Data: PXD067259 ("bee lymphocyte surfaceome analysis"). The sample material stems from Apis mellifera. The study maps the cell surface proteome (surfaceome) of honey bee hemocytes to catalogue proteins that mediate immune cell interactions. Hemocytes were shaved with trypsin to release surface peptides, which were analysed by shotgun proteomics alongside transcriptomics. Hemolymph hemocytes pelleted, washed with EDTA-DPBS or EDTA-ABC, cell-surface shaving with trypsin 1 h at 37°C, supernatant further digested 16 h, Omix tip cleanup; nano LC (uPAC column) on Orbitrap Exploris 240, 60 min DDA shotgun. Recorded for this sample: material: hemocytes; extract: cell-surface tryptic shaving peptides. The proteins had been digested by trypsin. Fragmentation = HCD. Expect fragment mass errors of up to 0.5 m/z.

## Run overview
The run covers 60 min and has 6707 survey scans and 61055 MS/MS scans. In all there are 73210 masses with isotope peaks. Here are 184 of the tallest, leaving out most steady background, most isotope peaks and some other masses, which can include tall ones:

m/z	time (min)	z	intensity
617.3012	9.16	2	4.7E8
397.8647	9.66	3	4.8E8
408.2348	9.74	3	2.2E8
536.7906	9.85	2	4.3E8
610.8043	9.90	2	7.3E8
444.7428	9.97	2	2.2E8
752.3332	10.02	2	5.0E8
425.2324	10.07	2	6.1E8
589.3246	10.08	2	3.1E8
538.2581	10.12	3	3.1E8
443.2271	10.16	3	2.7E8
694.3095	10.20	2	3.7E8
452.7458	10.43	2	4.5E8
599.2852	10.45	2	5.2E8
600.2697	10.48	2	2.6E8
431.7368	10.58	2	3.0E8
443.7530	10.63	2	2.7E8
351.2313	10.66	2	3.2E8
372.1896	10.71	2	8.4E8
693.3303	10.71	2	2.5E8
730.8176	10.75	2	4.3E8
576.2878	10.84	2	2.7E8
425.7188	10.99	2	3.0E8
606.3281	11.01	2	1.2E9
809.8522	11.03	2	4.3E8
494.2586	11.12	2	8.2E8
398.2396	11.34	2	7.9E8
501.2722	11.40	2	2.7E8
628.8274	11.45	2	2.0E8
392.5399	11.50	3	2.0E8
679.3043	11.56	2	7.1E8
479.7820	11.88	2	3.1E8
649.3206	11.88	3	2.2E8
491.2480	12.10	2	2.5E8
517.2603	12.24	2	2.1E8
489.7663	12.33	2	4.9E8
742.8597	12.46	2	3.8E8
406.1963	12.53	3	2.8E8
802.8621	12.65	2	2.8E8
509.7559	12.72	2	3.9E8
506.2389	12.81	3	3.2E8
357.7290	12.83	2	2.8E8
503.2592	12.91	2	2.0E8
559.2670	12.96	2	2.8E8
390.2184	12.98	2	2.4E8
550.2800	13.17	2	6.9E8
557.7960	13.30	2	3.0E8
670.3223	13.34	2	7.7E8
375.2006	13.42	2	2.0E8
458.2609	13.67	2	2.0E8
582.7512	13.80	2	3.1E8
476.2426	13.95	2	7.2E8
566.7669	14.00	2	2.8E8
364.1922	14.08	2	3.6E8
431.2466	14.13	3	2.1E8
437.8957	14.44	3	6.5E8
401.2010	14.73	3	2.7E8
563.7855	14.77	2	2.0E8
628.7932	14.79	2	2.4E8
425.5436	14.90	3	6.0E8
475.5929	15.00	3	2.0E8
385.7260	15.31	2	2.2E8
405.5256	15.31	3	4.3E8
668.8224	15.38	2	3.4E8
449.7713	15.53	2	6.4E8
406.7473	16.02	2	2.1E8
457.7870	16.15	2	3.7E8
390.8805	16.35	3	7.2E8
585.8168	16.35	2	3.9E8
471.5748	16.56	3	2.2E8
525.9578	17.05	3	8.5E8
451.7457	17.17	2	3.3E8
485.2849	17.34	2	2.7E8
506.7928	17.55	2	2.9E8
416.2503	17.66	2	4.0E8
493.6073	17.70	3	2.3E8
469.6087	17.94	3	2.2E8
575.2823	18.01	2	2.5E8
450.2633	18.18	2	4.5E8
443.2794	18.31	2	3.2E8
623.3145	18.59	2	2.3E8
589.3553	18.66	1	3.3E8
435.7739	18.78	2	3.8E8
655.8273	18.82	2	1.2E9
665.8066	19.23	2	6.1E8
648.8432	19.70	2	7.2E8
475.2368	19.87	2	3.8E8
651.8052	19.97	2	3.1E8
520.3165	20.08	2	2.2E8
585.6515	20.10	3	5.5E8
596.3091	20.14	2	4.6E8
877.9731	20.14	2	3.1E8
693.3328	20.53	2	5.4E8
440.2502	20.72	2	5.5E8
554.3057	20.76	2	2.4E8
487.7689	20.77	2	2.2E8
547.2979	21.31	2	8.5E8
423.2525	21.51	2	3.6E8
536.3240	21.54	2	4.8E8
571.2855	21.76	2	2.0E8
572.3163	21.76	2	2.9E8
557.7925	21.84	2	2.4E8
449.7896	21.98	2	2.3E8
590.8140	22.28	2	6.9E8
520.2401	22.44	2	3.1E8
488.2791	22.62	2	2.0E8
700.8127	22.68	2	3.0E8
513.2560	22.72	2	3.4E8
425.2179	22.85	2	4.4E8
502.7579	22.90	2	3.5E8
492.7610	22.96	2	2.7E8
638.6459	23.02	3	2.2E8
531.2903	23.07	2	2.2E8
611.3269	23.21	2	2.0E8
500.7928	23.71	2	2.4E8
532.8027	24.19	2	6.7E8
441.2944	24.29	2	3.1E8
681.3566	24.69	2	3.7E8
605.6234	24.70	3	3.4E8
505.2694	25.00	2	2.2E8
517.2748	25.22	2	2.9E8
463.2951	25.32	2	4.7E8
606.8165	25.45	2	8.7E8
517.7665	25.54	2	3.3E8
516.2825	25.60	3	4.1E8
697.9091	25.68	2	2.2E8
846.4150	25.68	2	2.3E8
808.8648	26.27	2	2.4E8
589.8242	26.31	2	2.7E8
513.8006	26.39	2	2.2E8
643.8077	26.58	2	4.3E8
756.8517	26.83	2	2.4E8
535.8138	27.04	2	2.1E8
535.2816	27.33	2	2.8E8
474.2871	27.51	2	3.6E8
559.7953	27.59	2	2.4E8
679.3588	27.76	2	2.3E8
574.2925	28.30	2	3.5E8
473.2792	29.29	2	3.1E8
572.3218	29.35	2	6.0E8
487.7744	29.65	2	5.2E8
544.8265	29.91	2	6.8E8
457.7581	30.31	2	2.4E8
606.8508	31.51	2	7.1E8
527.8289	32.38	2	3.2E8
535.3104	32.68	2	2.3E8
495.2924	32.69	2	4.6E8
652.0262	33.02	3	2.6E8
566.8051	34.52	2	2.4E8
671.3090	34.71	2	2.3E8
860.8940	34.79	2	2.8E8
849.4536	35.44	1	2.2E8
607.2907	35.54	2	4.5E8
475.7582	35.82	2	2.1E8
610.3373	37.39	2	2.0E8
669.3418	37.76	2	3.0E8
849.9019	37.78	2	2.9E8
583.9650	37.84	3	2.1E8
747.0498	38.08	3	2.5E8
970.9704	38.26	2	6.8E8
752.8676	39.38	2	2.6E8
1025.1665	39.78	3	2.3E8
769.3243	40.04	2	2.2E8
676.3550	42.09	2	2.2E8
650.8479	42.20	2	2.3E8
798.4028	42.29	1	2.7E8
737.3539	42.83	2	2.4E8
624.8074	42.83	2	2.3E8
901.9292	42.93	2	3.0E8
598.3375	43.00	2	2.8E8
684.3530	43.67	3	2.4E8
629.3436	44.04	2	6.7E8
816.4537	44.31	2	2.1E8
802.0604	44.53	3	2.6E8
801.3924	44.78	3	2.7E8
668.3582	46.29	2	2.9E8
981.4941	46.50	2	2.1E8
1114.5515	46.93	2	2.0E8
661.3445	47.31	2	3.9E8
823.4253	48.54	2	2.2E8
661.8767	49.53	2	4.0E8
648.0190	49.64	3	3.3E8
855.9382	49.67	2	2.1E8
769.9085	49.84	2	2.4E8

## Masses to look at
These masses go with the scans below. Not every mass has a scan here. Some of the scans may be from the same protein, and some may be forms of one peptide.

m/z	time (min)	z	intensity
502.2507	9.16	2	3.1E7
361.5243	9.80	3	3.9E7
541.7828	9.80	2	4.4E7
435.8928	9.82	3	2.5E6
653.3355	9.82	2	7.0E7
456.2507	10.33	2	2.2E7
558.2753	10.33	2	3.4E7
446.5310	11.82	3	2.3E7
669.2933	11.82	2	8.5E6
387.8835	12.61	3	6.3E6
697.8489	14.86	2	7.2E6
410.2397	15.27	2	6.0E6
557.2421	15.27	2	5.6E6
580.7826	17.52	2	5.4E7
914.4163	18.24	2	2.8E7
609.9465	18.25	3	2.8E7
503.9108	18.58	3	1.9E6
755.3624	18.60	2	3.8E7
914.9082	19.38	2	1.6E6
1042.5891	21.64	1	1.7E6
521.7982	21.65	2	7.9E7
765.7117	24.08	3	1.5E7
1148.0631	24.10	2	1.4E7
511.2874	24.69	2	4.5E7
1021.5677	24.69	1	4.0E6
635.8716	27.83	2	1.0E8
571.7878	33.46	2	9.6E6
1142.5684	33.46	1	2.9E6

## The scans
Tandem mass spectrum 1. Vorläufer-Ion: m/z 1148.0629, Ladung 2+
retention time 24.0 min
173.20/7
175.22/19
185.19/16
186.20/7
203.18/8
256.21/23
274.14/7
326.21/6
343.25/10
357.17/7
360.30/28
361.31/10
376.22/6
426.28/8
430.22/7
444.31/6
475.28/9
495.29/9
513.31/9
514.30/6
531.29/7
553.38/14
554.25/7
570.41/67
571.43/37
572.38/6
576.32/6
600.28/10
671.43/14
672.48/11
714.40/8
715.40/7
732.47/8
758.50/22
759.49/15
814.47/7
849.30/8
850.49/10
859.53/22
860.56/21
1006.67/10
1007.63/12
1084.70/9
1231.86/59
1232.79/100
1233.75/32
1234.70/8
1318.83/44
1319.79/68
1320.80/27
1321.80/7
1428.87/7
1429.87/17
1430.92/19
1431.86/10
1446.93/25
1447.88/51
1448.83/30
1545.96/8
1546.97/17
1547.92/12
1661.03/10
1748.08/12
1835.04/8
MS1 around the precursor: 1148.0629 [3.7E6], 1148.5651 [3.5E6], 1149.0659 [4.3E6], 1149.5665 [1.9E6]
ID: TTATSSSNVQSPQFTSTPIGQR, very strong
Source protein: Lamin-C isoform X1 (LOC413222, A0A7M7IPV2)
Fragment annotation:
175.22	y1 or a2
185.19	b2-H2O
203.18	b2
256.21	b3-H2O
274.14	b3
343.25	y3-NH3
357.17	b4-H2O
360.30	y3
361.31	y3 M+1
444.31	b5-H2O
531.29	b6-H2O
553.38	y5-NH3
554.25	y5-NH3 M+1
570.41	y5
671.43	y6
732.47	b8-H2O
758.50	y7
859.53	y8
1006.67	y9
1231.86	y11
1318.83	y12
1428.87	y13-H2O
1429.87	y13-NH3
1446.93	y13
1545.96	y14

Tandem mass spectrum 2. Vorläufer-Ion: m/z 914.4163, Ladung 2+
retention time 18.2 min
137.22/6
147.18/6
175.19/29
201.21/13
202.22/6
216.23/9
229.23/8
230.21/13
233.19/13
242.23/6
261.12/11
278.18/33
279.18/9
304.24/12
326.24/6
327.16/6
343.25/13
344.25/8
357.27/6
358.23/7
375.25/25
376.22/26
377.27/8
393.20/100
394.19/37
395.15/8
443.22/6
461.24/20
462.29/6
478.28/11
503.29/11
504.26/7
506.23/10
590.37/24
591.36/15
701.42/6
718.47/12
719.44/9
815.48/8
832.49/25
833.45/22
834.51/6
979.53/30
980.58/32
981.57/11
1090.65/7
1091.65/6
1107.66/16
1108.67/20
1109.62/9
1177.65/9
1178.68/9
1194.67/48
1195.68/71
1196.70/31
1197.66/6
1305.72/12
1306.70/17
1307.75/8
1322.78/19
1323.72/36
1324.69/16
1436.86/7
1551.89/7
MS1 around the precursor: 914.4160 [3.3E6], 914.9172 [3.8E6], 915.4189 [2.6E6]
ID: YNDLQSQFNQSQAER, very strong
Source protein: Lamin-C isoform X1 (LOC413222, A0A7M7IPV2)
Fragment annotation:
175.19	y1
261.12	b2-NH3
278.18	b2
304.24	y2
357.27	y3-H2O
358.23	y3-NH3
375.25	y3 or b3-H2O
376.22	b3-NH3
377.27	b3-NH3 M+1
393.20	b3
394.19	b3 M+1
478.28	a4
503.29	y4
506.23	b4
590.37	y5
701.42	y6-NH3
718.47	y6 or y12 2+
815.48	y7-NH3
832.49	y7
979.53	y8
1090.65	y9-NH3
1107.66	y9
1177.65	y10-NH3
1194.67	y10
1305.72	y11-NH3
1322.78	y11

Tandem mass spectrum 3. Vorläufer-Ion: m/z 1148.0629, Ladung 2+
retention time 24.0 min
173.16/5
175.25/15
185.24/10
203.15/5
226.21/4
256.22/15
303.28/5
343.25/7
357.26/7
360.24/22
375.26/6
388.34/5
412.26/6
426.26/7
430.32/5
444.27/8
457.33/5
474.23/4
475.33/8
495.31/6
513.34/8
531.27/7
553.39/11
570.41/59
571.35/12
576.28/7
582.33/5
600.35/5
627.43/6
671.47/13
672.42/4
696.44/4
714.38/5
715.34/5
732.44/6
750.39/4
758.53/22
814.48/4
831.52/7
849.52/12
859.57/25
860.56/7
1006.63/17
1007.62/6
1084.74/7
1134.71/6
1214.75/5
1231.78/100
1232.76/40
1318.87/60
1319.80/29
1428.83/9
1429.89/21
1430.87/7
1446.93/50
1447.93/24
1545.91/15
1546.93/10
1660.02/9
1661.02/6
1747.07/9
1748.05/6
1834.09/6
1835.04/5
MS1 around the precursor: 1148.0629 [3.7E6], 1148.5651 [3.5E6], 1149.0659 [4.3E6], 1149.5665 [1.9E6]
Same precursor as scan 1 and at about the same time. Recurring here: that scan's y6, y7, y8, y9, y11, y12, y13 and y14.
ID: TTATSSSNVQSPQFTSTPIGQR, very strong
Source protein: Lamin-C isoform X1 (LOC413222, A0A7M7IPV2)
Fragment annotation:
175.25	y1 or a2
185.24	b2-H2O
203.15	b2
256.22	b3-H2O
303.28	y2
343.25	y3-NH3
357.26	b4-H2O
360.24	y3
375.26	b4
444.27	b5-H2O
531.27	b6-H2O
553.39	y5-NH3
570.41	y5
571.35	y5 M+1
671.47	y6
672.42	y6 M+1
732.44	b8-H2O
750.39	b8
758.53	y7
831.52	b9-H2O
849.52	b9
859.57	y8
860.56	y8 M+1
1006.63	y9
1007.62	y9 M+1
1134.71	y10
1214.75	y11-NH3
1231.78	y11
1232.76	y11 M+1
1318.87	y12
1319.80	y12 M+1
1428.83	y13-H2O
1429.89	y13-NH3
1430.87	y13-NH3 M+1
1446.93	y13
1447.93	y13 M+1
1545.91	y14
1546.93	y14 M+1
1660.02	y15
1661.02	y15 M+1
1747.07	y16
1748.05	y16 M+1
1834.09	y17
1835.04	y17 M+1

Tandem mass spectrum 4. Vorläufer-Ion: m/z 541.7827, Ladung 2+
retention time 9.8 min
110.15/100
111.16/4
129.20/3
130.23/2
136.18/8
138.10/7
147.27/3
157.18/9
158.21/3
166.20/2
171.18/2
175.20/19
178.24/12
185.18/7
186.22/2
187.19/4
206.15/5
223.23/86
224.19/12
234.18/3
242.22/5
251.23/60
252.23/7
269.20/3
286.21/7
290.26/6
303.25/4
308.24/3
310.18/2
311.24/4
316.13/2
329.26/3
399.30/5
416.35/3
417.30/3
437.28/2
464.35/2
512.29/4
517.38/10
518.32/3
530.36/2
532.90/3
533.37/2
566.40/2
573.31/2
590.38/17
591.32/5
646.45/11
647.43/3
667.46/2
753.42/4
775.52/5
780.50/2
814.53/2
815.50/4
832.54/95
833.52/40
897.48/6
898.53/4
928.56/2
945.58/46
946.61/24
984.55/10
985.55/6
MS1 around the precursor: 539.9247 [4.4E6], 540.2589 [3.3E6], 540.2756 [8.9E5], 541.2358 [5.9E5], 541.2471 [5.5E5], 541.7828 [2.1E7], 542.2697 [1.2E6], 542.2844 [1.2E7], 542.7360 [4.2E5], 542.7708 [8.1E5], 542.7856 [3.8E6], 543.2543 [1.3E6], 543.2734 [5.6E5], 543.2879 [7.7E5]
ID: HLGEETLQR, very strong
Source protein: Lamin-C isoform X1 (LOC413222, A0A7M7IPV2)
Fragment annotation:
157.18	y1-H2O
175.20	y1
223.23	a2
251.23	b2
286.21	y2-NH3
290.26	b3-H2O
303.25	y2
308.24	b3
399.30	y3-NH3
416.35	y3
437.28	b4
517.38	y4
518.32	y4 M+1
532.90	precursor-H2O 2+
566.40	b5
646.45	y5
647.43	y5 M+1
667.46	b6
775.52	y6
780.50	b7
814.53	y7-H2O
815.50	y7-NH3
832.54	y7
833.52	y7 M+1
928.56	y8-NH3
945.58	y8
946.61	y8 M+1

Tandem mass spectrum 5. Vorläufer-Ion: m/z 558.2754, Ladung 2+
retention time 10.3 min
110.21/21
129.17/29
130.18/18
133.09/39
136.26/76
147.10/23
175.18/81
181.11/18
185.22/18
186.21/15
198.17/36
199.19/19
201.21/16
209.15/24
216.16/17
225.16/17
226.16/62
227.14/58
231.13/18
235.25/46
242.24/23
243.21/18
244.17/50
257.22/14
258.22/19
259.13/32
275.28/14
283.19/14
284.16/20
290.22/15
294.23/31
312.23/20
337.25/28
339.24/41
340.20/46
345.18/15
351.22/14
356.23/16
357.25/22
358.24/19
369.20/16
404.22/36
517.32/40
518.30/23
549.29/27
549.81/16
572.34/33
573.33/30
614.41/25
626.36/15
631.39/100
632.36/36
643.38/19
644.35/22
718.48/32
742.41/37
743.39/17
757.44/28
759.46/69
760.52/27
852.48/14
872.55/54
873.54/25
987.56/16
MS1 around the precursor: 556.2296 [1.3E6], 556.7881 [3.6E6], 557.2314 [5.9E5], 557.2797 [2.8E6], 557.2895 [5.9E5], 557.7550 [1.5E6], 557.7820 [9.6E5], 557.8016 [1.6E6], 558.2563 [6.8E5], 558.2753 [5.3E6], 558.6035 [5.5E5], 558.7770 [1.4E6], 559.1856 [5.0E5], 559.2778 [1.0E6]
ID: QDLQNLNDR, very strong
Source protein: Lamin-C isoform X1 (LOC413222, A0A7M7IPV2)
Fragment annotation:
175.18	y1
216.16	a2
226.16	b2-H2O
244.17	b2
259.13	y4 2+
290.22	y2
339.24	b3-H2O
340.20	b3-NH3
357.25	b3
404.22	y3
517.32	y4
549.29	precursor-H2O 2+
631.39	y5
632.36	y5 M+1
759.46	y6
760.52	y6 M+1
872.55	y7
873.54	y7 M+1
987.56	y8

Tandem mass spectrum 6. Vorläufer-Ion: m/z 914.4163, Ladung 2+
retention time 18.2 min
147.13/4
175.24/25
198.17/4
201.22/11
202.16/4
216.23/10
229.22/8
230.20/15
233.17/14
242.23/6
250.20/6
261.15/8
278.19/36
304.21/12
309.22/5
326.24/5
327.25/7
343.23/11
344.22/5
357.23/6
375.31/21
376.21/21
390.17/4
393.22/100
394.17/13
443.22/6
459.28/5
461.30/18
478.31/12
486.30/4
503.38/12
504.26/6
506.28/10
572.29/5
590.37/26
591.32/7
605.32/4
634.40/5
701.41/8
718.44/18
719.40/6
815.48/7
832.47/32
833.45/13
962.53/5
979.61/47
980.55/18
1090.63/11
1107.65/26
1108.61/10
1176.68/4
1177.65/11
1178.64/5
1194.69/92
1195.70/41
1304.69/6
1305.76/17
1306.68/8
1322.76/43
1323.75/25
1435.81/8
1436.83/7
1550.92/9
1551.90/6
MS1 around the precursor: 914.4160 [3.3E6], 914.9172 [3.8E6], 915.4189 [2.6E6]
Same precursor as scan 2 and at about the same time. Shared peaks include that scan's y2, y4, y5, y7, y8, y9, y10 and y11.
ID: YNDLQSQFNQSQAER, very strong
Source protein: Lamin-C isoform X1 (LOC413222, A0A7M7IPV2)
Fragment annotation:
175.24	y1
250.20	a2
261.15	b2-NH3
278.19	b2
304.21	y2
357.23	y3-H2O
375.31	y3
393.22	b3
394.17	b3 M+1
478.31	a4
486.30	y4-NH3
503.38	y4
506.28	b4
572.29	y5-H2O
590.37	y5
591.32	y5 M+1
634.40	b5
701.41	y6-NH3
718.44	y6
719.40	y6 M+1
815.48	y7-NH3
832.47	y7
833.45	y7 M+1
962.53	y8-NH3
979.61	y8
980.55	y8 M+1
1090.63	y9-NH3
1107.65	y9
1108.61	y9 M+1
1176.68	y10-H2O
1177.65	y10-NH3
1178.64	y10-NH3 M+1
1194.69	y10
1195.70	y10 M+1
1304.69	y11-H2O
1305.76	y11-NH3
1306.68	y11-NH3 M+1
1322.76	y11
1323.75	y11 M+1
1550.92	y13
1551.90	y13 M+1

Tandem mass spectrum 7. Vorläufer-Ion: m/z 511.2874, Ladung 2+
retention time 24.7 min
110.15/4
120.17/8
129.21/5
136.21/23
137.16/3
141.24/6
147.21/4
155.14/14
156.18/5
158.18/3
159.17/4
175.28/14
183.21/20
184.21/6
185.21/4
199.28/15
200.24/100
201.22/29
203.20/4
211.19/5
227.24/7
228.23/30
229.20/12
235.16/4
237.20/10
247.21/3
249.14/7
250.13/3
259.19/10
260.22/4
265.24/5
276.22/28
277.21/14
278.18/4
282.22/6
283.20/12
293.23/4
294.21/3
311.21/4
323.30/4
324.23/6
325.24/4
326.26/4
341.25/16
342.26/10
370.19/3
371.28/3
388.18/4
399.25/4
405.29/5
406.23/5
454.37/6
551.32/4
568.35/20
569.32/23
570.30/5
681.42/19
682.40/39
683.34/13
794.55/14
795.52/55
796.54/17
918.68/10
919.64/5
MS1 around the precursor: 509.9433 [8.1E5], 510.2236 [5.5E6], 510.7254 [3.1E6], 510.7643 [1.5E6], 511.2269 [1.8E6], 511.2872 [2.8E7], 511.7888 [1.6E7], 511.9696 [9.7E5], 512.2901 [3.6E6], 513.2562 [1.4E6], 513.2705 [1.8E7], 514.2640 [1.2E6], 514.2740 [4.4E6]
ID: NLLLYETR, very strong
Source protein: Lamin-C isoform X1 (LOC413222, A0A7M7IPV2)
Fragment annotation:
136.21	Imm-Y
158.18	y1-NH3
175.28	y1
200.24	a2
211.19	b2-NH3
228.23	b2
259.19	y2-NH3
276.22	y2
323.30	b3-H2O
324.23	b3-NH3
341.25	b3
388.18	y3-NH3
405.29	y3
454.37	b4
551.32	y4-NH3
568.35	y4
681.42	y5
794.55	y6

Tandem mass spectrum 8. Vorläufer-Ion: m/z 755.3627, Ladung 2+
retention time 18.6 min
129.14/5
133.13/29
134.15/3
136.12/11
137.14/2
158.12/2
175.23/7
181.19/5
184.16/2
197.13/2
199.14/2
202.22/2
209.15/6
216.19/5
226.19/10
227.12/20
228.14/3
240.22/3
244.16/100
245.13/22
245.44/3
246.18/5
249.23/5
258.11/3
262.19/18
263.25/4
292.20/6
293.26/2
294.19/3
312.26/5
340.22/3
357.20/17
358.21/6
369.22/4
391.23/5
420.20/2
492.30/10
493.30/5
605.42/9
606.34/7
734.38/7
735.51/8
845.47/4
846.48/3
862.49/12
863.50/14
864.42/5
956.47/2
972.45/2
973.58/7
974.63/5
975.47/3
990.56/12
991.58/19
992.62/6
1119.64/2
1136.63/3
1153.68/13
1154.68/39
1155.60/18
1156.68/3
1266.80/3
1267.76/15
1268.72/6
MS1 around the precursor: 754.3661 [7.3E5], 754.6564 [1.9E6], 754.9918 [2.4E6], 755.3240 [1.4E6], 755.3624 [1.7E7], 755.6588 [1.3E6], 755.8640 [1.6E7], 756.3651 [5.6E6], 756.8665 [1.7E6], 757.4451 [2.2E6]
ID: DQIYQQELTESR, very strong
Source protein: Lamin-C isoform X1 (LOC413222, A0A7M7IPV2)
Fragment annotation:
136.12	Imm-Y
158.12	y1-NH3
175.23	y1
216.19	a2
226.19	b2-H2O
227.12	b2-NH3
244.16	b2
262.19	y2
340.22	b3-NH3
357.20	b3
358.21	b3 M+1
391.23	y3
492.30	y4
605.42	y5
734.38	y6
845.47	y7-NH3
862.49	y7
972.45	y8-H2O
973.58	y8-NH3
974.63	y8-NH3 M+1
990.56	y8
1119.64	b9
1136.63	y9-NH3
1153.68	y9
1266.80	y10

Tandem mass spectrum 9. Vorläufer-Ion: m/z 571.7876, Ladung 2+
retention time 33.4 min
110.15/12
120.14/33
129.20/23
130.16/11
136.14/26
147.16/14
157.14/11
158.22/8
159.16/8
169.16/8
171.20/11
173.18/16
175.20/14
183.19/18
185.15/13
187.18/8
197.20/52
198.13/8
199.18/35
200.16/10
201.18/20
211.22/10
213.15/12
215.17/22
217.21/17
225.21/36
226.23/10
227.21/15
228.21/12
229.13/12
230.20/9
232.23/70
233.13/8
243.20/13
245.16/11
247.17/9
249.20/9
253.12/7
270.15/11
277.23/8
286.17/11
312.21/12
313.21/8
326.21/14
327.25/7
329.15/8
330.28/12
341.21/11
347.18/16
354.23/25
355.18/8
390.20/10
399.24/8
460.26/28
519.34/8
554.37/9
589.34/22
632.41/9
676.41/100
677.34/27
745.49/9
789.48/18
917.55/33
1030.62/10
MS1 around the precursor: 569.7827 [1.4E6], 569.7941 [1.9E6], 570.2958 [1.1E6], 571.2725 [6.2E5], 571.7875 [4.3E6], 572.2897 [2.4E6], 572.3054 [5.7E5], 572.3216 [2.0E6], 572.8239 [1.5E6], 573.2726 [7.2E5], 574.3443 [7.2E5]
ID: (pyro)-QIEISEIDGR, very strong
Source protein: Lamin-C isoform X1 (LOC413222, A0A7M7IPV2)
Fragment annotation:
157.14	y1-H2O
175.20	y1
197.20	a2
215.17	y2-NH3
225.21	b2
232.23	y2
326.21	a3
329.15	y3-H2O
347.18	y3
354.23	b3
355.18	b3 M+1
460.26	y4
554.37	b5
589.34	y5
676.41	y6
677.34	y6 M+1
789.48	y7

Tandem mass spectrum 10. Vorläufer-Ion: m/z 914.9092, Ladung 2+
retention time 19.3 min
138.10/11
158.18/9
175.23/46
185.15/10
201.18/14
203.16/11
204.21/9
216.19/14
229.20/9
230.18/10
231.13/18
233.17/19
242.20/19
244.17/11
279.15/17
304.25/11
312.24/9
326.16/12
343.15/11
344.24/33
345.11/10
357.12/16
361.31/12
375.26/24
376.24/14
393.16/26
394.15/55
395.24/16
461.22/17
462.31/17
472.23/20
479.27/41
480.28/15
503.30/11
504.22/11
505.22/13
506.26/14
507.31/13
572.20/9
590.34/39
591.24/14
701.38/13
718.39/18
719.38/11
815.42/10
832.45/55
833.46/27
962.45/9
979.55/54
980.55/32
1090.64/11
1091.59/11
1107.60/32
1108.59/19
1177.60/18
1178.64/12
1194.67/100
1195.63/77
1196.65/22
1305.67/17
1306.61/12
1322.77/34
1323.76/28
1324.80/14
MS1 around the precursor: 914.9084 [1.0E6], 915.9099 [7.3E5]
Compared with scan 2, this peptide measures about 0.99 Da heavier. The peaks in common include that scan's y2, y4, y5, y7, y8, y9, y10 and y11.
ID: YN(deam)DLQSQFNQSQAER, very strong
Source protein: Lamin-C isoform X1 (LOC413222, A0A7M7IPV2)
Fragment annotation:
158.18	y1-NH3
175.23	y1
279.15	b2
304.25	y2
375.26	y3
394.15	b3
395.24	b3 M+1
479.27	a4
503.30	y4
507.31	b4
590.34	y5
591.24	y5 M+1
701.38	y6-NH3
718.39	y6
719.38	y6 M+1
815.42	y7-NH3
832.45	y7
833.46	y7 M+1
962.45	y8-NH3
979.55	y8
980.55	y8 M+1
1107.60	y9
1108.59	y9 M+1
1177.60	y10-NH3
1178.64	y10-NH3 M+1
1194.67	y10
1195.63	y10 M+1
1305.67	y11-NH3
1306.61	y11-NH3 M+1
1322.77	y11
1323.76	y11 M+1

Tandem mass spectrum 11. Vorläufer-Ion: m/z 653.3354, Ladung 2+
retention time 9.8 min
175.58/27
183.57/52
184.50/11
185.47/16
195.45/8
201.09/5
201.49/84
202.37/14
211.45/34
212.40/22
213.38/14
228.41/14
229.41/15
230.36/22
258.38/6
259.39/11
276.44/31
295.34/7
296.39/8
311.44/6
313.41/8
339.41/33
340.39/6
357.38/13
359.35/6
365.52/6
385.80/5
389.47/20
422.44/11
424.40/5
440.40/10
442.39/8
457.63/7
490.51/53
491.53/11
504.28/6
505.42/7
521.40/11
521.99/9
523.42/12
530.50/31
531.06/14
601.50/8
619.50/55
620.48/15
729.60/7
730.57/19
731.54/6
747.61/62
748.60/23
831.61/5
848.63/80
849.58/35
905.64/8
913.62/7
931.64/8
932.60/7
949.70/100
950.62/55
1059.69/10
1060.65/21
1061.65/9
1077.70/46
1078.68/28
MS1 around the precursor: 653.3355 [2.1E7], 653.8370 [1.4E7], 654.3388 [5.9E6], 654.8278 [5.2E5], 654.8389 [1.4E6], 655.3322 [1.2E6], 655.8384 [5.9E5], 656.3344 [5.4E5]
ID: EVQTTQETITR, very strong
Source protein: Lamin-C isoform X1 (LOC413222, A0A7M7IPV2)
Fragment annotation:
229.41	b2
258.38	y2-H2O
259.39	y2-NH3
276.44	y2
339.41	b3-H2O
357.38	b3
365.52	y6-H2O 2+
389.47	y3
440.40	b4-H2O
490.51	y4
491.53	y4 M+1
601.50	y5-H2O
619.50	y5
620.48	y5 M+1
729.60	y6-H2O
730.57	y6-NH3
731.54	y6-NH3 M+1
747.61	y6
748.60	y6 M+1
831.61	y7-NH3
848.63	y7
849.58	y7 M+1
931.64	y8-H2O
949.70	y8
950.62	y8 M+1
1059.69	y9-H2O
1060.65	y9-NH3
1061.65	y9-NH3 M+1
1077.70	y9
1078.68	y9 M+1

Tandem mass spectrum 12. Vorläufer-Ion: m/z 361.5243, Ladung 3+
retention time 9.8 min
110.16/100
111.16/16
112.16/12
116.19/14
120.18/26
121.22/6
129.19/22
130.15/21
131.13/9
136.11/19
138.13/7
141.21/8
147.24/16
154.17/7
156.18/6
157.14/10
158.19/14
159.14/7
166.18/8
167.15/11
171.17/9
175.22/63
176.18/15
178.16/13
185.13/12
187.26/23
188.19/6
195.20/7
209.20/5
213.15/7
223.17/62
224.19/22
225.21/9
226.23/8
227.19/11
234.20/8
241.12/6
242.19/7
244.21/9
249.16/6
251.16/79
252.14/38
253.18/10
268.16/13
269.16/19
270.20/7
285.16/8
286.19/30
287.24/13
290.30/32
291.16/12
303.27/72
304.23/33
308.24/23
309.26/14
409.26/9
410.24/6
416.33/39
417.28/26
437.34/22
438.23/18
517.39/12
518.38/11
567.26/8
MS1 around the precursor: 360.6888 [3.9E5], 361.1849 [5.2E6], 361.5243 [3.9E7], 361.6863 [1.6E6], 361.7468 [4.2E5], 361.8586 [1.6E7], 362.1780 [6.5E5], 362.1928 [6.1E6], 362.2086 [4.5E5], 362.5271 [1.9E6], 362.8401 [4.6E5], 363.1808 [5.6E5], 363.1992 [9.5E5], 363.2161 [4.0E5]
Same neutral mass as scan 4, in a different charge state and at about the same time. Recurring here: that scan's b2, b3, b4, y1, y2, y3 and y4.
ID: HLGEETLQR, very strong
Source protein: Lamin-C isoform X1 (LOC413222, A0A7M7IPV2)
Fragment annotation:
110.16	Imm-H
157.14	y1-H2O
158.19	y1-NH3
175.22	y1
223.17	a2
251.16	b2
286.19	y2-NH3
303.27	y2
308.24	b3
416.33	y3
437.34	b4
517.39	y4

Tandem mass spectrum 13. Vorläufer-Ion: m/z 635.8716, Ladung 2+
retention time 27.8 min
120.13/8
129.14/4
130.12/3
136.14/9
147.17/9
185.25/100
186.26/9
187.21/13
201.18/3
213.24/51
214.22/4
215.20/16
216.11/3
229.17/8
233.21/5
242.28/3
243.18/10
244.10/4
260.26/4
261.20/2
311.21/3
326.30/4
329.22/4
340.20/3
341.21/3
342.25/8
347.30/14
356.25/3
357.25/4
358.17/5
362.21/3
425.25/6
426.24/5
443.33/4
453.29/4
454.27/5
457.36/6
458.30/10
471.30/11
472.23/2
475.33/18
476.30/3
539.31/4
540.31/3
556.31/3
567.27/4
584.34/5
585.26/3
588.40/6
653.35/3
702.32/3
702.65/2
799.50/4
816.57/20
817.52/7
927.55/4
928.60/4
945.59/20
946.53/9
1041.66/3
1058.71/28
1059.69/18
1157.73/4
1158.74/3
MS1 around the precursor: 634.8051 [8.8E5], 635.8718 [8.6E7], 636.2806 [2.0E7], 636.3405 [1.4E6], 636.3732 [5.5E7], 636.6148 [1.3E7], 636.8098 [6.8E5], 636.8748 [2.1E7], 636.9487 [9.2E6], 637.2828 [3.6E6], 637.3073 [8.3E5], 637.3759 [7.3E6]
ID: IVLENNIQSLK, very strong
Source protein: Lamin-C isoform X1 (LOC413222, A0A7M7IPV2)
Fragment annotation:
129.14	y1-H2O
147.17	y1
185.25	a2
213.24	b2
242.28	y2-H2O
243.18	y2-NH3
260.26	y2
326.30	b3
329.22	y3-H2O
347.30	y3
457.36	y4-H2O
458.30	y4-NH3
475.33	y4
476.30	y4 M+1
588.40	y5
799.50	y7-NH3
816.57	y7
817.52	y7 M+1
927.55	y8-H2O
928.60	y8-NH3
945.59	y8
946.53	y8 M+1
1041.66	y9-NH3
1058.71	y9
1059.69	y9 M+1
1157.73	y10
1158.74	y10 M+1

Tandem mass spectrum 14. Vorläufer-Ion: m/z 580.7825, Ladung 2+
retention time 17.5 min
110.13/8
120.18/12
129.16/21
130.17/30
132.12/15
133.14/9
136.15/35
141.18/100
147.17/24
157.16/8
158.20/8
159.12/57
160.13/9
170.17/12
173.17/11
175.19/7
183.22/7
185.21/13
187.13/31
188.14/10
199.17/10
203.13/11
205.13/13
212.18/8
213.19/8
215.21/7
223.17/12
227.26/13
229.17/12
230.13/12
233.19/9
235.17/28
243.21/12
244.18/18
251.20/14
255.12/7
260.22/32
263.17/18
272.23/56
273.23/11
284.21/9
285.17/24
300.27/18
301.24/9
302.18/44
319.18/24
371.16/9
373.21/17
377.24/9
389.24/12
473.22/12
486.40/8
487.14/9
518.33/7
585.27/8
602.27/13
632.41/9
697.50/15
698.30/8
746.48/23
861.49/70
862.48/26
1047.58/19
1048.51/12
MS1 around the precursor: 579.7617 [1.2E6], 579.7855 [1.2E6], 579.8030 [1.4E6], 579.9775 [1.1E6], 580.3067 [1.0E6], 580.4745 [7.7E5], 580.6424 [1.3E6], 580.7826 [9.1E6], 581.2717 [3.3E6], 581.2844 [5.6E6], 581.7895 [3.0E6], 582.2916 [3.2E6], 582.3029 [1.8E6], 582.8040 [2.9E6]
ID: LWDNNEELK, very strong
Source protein: Lamin-C isoform X1 (LOC413222, A0A7M7IPV2)
Fragment annotation:
129.16	y1-H2O
130.17	y1-NH3
147.17	y1
159.12	Imm-W
243.21	y2-NH3
260.22	y2
272.23	a2
300.27	b2
389.24	y3
518.33	y4
632.41	y5
746.48	y6
861.49	y7
862.48	y7 M+1
1047.58	y8
1048.51	y8 M+1

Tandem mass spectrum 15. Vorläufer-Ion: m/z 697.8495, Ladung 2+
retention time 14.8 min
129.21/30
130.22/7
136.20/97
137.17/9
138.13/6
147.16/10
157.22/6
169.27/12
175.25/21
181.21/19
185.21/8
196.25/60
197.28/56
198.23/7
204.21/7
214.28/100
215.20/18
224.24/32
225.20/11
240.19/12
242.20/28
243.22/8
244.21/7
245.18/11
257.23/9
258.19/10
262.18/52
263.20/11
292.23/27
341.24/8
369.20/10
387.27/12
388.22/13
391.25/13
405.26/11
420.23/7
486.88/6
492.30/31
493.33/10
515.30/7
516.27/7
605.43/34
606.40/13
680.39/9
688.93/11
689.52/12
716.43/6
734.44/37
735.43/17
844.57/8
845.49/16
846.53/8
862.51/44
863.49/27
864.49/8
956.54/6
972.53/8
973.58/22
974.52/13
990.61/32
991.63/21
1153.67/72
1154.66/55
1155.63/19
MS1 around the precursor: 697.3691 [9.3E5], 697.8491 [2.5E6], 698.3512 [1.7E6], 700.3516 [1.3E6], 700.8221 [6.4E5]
Relative to scan 8, the neutral mass is about 115.03 Da lighter. Recurring here: that scan's y2, y3, y4, y5, y6, y7, y8 and y9. Shifted by that mass: that scan's b3 to 242.20 (b2 here).
ID: QIYQQELTESR, very strong
Source protein: Lamin-C isoform X1 (LOC413222, A0A7M7IPV2)
Fragment annotation:
136.20	Imm-Y
157.22	y1-H2O
175.25	y1
214.28	a2
224.24	b2-H2O
242.20	b2
245.18	y2-NH3
262.18	y2
387.27	b3-H2O
388.22	b3-NH3
391.25	y3
405.26	b3
486.88	y8-H2O 2+
492.30	y4
493.33	y4 M+1
515.30	b4-H2O
516.27	b4-NH3
605.43	y5
606.40	y5 M+1
688.93	precursor-H2O 2+
716.43	y6-H2O
734.44	y6
735.43	y6 M+1
844.57	y7-H2O
845.49	y7-NH3
846.53	y7-NH3 M+1
862.51	y7
863.49	y7 M+1
972.53	y8-H2O
973.58	y8-NH3
974.52	y8-NH3 M+1
990.61	y8
991.63	y8 M+1
1153.67	y9
1154.66	y9 M+1

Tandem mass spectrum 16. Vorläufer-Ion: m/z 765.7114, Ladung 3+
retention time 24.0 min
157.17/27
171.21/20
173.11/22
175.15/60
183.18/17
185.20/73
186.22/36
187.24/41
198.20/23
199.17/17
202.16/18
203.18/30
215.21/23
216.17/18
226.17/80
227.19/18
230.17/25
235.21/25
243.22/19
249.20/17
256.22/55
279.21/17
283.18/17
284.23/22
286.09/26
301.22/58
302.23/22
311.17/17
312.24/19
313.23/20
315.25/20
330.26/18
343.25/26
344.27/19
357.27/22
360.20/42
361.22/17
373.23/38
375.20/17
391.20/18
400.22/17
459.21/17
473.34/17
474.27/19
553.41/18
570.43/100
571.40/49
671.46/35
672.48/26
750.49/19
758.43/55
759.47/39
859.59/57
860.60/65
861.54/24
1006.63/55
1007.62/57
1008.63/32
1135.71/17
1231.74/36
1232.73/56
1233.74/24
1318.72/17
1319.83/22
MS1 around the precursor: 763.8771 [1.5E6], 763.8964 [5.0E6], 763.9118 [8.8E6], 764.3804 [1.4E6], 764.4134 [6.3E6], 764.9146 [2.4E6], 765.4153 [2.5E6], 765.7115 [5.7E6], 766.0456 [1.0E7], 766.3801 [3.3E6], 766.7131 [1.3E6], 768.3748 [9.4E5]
Same neutral mass as scan 1, in a different charge state and at about the same time. Recurring here: that scan's y3, y5, y6, y7, y8, y9, y11 and y12.
ID: TTATSSSNVQSPQFTSTPIGQR, very strong
Source protein: Lamin-C isoform X1 (LOC413222, A0A7M7IPV2)
Fragment annotation:
157.17	y1-H2O
175.15	y1
185.20	b2-H2O
203.18	b2
256.22	b3-H2O
343.25	y3-NH3
357.27	b4-H2O
360.20	y3
375.20	b4
473.34	y4
553.41	y5-NH3
570.43	y5
571.40	y5 M+1
671.46	y6
750.49	b8
758.43	y7
859.59	y8
1006.63	y9
1231.74	y11
1318.72	y12

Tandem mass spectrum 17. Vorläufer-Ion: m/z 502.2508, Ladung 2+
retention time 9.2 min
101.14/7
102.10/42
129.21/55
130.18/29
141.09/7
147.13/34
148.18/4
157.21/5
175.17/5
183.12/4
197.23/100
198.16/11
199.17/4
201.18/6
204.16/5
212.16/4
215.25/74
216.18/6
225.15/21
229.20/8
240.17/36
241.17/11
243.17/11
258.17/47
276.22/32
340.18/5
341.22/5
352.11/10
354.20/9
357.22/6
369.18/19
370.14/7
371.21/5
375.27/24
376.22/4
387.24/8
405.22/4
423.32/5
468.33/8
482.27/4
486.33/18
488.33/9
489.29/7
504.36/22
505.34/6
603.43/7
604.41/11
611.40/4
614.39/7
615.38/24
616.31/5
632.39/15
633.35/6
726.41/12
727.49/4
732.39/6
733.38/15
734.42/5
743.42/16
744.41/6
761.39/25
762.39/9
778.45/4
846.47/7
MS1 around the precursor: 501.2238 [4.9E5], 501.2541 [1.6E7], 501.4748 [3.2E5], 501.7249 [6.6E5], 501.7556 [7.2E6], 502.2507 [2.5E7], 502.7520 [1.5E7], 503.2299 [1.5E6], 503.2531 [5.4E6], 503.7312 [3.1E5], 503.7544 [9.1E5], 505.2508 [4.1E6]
ID: ELEQEVEK, very strong
Source protein: Lamin-C isoform X1 (LOC413222, A0A7M7IPV2)
Fragment annotation:
102.10	a1
129.21	y1-H2O
147.13	y1
215.25	a2
225.15	b2-H2O
243.17	b2
258.17	y2-H2O
276.22	y2
354.20	b3-H2O
357.22	y3-H2O
375.27	y3
376.22	y3 M+1
482.27	b4-H2O
486.33	y4-H2O
504.36	y4
505.34	y4 M+1
611.40	b5-H2O
614.39	y5-H2O
615.38	y5-NH3
616.31	y5-NH3 M+1
632.39	y5
633.35	y5 M+1
743.42	y6-H2O
761.39	y6
762.39	y6 M+1

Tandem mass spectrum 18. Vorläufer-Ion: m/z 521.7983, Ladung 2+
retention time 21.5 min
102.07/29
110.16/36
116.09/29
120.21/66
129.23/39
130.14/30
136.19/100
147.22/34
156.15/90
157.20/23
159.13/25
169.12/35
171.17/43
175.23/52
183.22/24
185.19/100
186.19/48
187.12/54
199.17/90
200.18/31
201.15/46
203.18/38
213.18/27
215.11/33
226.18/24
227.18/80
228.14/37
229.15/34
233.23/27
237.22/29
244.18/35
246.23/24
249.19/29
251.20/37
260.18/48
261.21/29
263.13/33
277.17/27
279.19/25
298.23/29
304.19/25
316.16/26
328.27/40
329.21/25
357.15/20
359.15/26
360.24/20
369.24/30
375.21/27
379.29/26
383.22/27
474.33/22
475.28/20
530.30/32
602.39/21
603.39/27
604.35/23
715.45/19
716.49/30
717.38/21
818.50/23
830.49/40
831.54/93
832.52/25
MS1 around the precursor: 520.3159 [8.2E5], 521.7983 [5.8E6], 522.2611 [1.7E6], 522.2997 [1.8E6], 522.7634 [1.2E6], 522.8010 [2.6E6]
ID: LVDLQVAER, very strong
Source protein: Lamin-C isoform X1 (LOC413222, A0A7M7IPV2)
Fragment annotation:
175.23	y1
185.19	a2
213.18	b2
304.19	y2
328.27	b3
375.21	y3
474.33	y4
602.39	y5
715.45	y6
830.49	y7

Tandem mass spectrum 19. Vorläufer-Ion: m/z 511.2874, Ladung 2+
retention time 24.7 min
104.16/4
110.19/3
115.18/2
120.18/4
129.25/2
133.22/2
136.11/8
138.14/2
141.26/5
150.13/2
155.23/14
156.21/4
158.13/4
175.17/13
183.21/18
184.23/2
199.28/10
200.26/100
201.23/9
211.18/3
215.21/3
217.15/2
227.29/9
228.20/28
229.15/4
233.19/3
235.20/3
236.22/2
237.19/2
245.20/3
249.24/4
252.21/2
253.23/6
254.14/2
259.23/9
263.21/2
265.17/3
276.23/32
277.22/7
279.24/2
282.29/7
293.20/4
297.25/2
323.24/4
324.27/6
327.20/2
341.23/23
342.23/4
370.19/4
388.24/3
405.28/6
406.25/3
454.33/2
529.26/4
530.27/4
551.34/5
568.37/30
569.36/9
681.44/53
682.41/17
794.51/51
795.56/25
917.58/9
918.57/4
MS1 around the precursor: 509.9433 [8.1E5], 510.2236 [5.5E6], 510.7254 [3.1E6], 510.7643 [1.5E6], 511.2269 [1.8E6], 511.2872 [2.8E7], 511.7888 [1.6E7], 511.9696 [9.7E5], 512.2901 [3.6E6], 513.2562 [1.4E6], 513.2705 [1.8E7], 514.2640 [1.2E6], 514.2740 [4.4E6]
The same precursor as scan 7 and at about the same time. Recurring here: scan 7's b2, b4, y1, y2, y3, y4, y5 and y6.
ID: NLLLYETR, very strong
Source protein: Lamin-C isoform X1 (LOC413222, A0A7M7IPV2)
Fragment annotation:
136.11	Imm-Y
158.13	y1-NH3
175.17	y1
200.26	a2
211.18	b2-NH3
228.20	b2
259.23	y2-NH3
276.23	y2
323.24	b3-H2O
324.27	b3-NH3
341.23	b3 or y5 2+
388.24	y3-NH3
405.28	y3
454.33	b4
551.34	y4-NH3
568.37	y4
569.36	y4 M+1
681.44	y5
682.41	y5 M+1
794.51	y6
795.56	y6 M+1

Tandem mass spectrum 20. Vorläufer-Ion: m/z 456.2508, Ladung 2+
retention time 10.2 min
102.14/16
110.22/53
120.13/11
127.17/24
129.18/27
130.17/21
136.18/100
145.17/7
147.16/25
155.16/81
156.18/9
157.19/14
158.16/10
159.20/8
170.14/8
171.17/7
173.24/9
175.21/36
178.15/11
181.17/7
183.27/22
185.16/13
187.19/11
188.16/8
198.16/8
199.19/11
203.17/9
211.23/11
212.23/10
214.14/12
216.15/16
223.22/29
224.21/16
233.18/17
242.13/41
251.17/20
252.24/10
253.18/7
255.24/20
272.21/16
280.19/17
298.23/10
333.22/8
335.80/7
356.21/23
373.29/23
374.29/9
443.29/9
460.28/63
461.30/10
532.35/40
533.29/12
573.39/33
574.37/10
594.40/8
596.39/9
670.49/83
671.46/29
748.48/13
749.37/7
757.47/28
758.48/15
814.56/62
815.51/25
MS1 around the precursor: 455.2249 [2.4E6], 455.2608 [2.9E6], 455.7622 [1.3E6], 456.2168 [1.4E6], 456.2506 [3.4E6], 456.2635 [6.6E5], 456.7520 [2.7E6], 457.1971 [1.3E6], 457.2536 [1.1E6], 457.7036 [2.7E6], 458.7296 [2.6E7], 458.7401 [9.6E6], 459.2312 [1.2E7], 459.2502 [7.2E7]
ID: PGSPLSPTR, very strong
Source protein: Lamin-C isoform X1 (LOC413222, A0A7M7IPV2)
Fragment annotation:
127.17	a2
155.16	b2
157.19	y1-H2O
175.21	y1
214.14	a3
242.13	b3
335.80	y6 2+
373.29	y3
443.29	y4-NH3
460.28	y4
461.30	y4 M+1
573.39	y5
574.37	y5 M+1
670.49	y6
671.46	y6 M+1
757.47	y7
758.48	y7 M+1
814.56	y8
815.51	y8 M+1

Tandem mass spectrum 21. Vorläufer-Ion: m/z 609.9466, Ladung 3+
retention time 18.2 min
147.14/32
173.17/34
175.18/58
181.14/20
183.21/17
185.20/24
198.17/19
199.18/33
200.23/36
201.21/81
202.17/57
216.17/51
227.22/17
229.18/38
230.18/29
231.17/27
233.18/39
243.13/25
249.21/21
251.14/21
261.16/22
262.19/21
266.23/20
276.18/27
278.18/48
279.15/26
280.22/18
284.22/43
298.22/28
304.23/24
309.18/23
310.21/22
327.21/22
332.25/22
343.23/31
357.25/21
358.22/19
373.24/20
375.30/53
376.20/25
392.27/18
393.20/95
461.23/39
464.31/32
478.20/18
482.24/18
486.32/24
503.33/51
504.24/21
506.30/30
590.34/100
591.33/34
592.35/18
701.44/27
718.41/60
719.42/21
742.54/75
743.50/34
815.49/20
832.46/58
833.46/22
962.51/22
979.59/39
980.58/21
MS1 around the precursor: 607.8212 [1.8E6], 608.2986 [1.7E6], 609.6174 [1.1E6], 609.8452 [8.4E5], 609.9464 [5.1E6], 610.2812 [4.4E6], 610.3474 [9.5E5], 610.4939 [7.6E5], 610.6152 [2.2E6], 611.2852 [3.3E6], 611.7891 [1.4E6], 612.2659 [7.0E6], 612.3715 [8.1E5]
The same neutral mass as scan 2, in a different charge state and at about the same time. Recurring here: that scan's b3, b4, y1, y2, y4, y5, y7 and y8.
ID: YNDLQSQFNQSQAER, very strong
Source protein: Lamin-C isoform X1 (LOC413222, A0A7M7IPV2)
Fragment annotation:
175.18	y1
261.16	b2-NH3
278.18	b2
304.23	y2
357.25	y3-H2O
375.30	y3
393.20	b3
486.32	y4-NH3
503.33	y4
504.24	y4 M+1
506.30	b4
590.34	y5
591.33	y5 M+1
718.41	y6
719.42	y6 M+1
832.46	y7
833.46	y7 M+1
962.51	y8-NH3
979.59	y8
980.58	y8 M+1

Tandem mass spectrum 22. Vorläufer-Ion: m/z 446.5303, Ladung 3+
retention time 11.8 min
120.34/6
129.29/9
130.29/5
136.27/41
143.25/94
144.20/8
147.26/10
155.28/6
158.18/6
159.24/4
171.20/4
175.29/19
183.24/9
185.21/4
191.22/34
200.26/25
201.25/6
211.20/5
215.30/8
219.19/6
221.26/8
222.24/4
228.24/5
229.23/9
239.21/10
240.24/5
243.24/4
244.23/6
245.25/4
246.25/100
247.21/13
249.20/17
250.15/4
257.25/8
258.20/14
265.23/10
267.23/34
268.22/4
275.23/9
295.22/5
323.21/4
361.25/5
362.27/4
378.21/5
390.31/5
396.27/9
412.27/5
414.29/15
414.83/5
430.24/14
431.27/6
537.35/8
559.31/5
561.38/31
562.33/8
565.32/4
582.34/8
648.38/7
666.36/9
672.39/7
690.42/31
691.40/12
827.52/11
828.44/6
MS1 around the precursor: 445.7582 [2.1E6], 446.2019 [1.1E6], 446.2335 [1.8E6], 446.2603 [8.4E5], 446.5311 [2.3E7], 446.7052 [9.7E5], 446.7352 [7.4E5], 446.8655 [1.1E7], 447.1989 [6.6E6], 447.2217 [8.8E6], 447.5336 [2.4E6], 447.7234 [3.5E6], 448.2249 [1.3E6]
ID: SMYEHELSDAR, very strong
Source protein: Lamin-C isoform X1 (LOC413222, A0A7M7IPV2)
Fragment annotation:
136.27	Imm-Y
158.18	y1-NH3
175.29	y1
191.22	a2
219.19	b2
228.24	y2-H2O
229.23	y2-NH3
246.25	y2
361.25	y3
414.29	y7 2+
430.24	y4-H2O
561.38	y5
562.33	y5 M+1
582.34	b10 2+
648.38	b5
672.39	y6-H2O
690.42	y6
691.40	y6 M+1
827.52	y7
828.44	y7 M+1

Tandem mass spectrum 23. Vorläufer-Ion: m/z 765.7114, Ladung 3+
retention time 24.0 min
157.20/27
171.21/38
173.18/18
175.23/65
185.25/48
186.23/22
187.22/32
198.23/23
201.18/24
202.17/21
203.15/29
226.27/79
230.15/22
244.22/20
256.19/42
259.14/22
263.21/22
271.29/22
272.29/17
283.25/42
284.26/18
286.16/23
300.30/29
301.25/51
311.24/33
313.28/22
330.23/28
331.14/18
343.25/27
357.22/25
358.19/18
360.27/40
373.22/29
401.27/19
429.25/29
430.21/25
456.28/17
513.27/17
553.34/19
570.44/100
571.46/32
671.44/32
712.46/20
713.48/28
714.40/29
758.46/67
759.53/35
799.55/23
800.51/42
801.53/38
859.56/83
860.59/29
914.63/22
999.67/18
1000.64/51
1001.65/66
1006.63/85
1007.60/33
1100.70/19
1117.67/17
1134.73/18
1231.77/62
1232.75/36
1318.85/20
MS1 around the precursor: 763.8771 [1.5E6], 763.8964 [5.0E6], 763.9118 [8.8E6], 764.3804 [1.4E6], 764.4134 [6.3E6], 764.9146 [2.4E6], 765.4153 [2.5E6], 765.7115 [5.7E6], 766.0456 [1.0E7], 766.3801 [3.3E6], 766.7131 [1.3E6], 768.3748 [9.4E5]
Same precursor as scan 16 and at about the same time. Shared peaks include that scan's y3, y5, y6, y7, y8, y9, y11 and y12.
ID: TTATSSSNVQSPQFTSTPIGQR, very strong
Source protein: Lamin-C isoform X1 (LOC413222, A0A7M7IPV2)
Fragment annotation:
157.20	y1-H2O
175.23	y1
203.15	b2
256.19	b3-H2O
286.16	y2-NH3 or y5 2+
343.25	y3-NH3
357.22	b4-H2O
360.27	y3
456.28	y4-NH3
553.34	y5-NH3
570.44	y5
571.46	y5 M+1
671.44	y6
758.46	y7
759.53	y7 M+1
859.56	y8
860.59	y8 M+1
1006.63	y9
1007.60	y9 M+1
1117.67	y10-NH3
1134.73	y10
1231.77	y11
1232.75	y11 M+1
1318.85	y12

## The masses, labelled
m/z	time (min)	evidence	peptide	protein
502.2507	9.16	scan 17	ELEQEVEK	Lamin-C isoform X1 (A0A7M7IPV2)
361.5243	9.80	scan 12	HLGEETLQR	Lamin-C isoform X1 (A0A7M7IPV2)
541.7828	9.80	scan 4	HLGEETLQR	Lamin-C isoform X1 (A0A7M7IPV2)
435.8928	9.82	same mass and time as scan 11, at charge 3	EVQTTQETITR	Lamin-C isoform X1 (A0A7M7IPV2)
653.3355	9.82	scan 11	EVQTTQETITR	Lamin-C isoform X1 (A0A7M7IPV2)
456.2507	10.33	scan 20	PGSPLSPTR	Lamin-C isoform X1 (A0A7M7IPV2)
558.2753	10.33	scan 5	QDLQNLNDR	Lamin-C isoform X1 (A0A7M7IPV2)
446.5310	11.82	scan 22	SMYEHELSDAR	Lamin-C isoform X1 (A0A7M7IPV2)
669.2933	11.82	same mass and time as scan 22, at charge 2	SMYEHELSDAR	Lamin-C isoform X1 (A0A7M7IPV2)
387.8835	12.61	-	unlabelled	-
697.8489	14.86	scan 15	QIYQQELTESR	Lamin-C isoform X1 (A0A7M7IPV2)
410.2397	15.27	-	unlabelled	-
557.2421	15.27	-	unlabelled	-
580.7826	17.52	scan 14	LWDNNEELK	Lamin-C isoform X1 (A0A7M7IPV2)
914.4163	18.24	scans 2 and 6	YNDLQSQFNQSQAER	Lamin-C isoform X1 (A0A7M7IPV2)
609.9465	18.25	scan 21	YNDLQSQFNQSQAER	Lamin-C isoform X1 (A0A7M7IPV2)
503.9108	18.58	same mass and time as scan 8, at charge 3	DQIYQQELTESR	Lamin-C isoform X1 (A0A7M7IPV2)
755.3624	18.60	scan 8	DQIYQQELTESR	Lamin-C isoform X1 (A0A7M7IPV2)
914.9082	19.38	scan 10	YN(deam)DLQSQFNQSQAER	Lamin-C isoform X1 (A0A7M7IPV2)
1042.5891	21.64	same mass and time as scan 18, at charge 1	LVDLQVAER	Lamin-C isoform X1 (A0A7M7IPV2)
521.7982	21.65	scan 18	LVDLQVAER	Lamin-C isoform X1 (A0A7M7IPV2)
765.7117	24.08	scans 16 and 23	TTATSSSNVQSPQFTSTPIGQR	Lamin-C isoform X1 (A0A7M7IPV2)
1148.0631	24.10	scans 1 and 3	TTATSSSNVQSPQFTSTPIGQR	Lamin-C isoform X1 (A0A7M7IPV2)
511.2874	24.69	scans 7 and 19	NLLLYETR	Lamin-C isoform X1 (A0A7M7IPV2)
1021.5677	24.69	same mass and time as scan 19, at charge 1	NLLLYETR	Lamin-C isoform X1 (A0A7M7IPV2)
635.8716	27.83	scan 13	IVLENNIQSLK	Lamin-C isoform X1 (A0A7M7IPV2)
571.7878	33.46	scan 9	(pyro)-QIEISEIDGR	Lamin-C isoform X1 (A0A7M7IPV2)
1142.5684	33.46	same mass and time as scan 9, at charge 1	(pyro)-QIEISEIDGR	Lamin-C isoform X1 (A0A7M7IPV2)

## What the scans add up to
- Scans 1, 2, 3, 4, 5, 6, 7, 8, 9, 10, 11, 12, 13, 14, 15, 16, 17, 18, 19, 20, 21, 22 and 23: 15 peptides of Lamin-C isoform X1 (LOC413222, A0A7M7IPV2). These scans cover residues 9-39, 47-55, 76-86, 93-103, 123-131, 138-169, 178-185, 196-215, 222-233 and 237-246 of its 633 residues.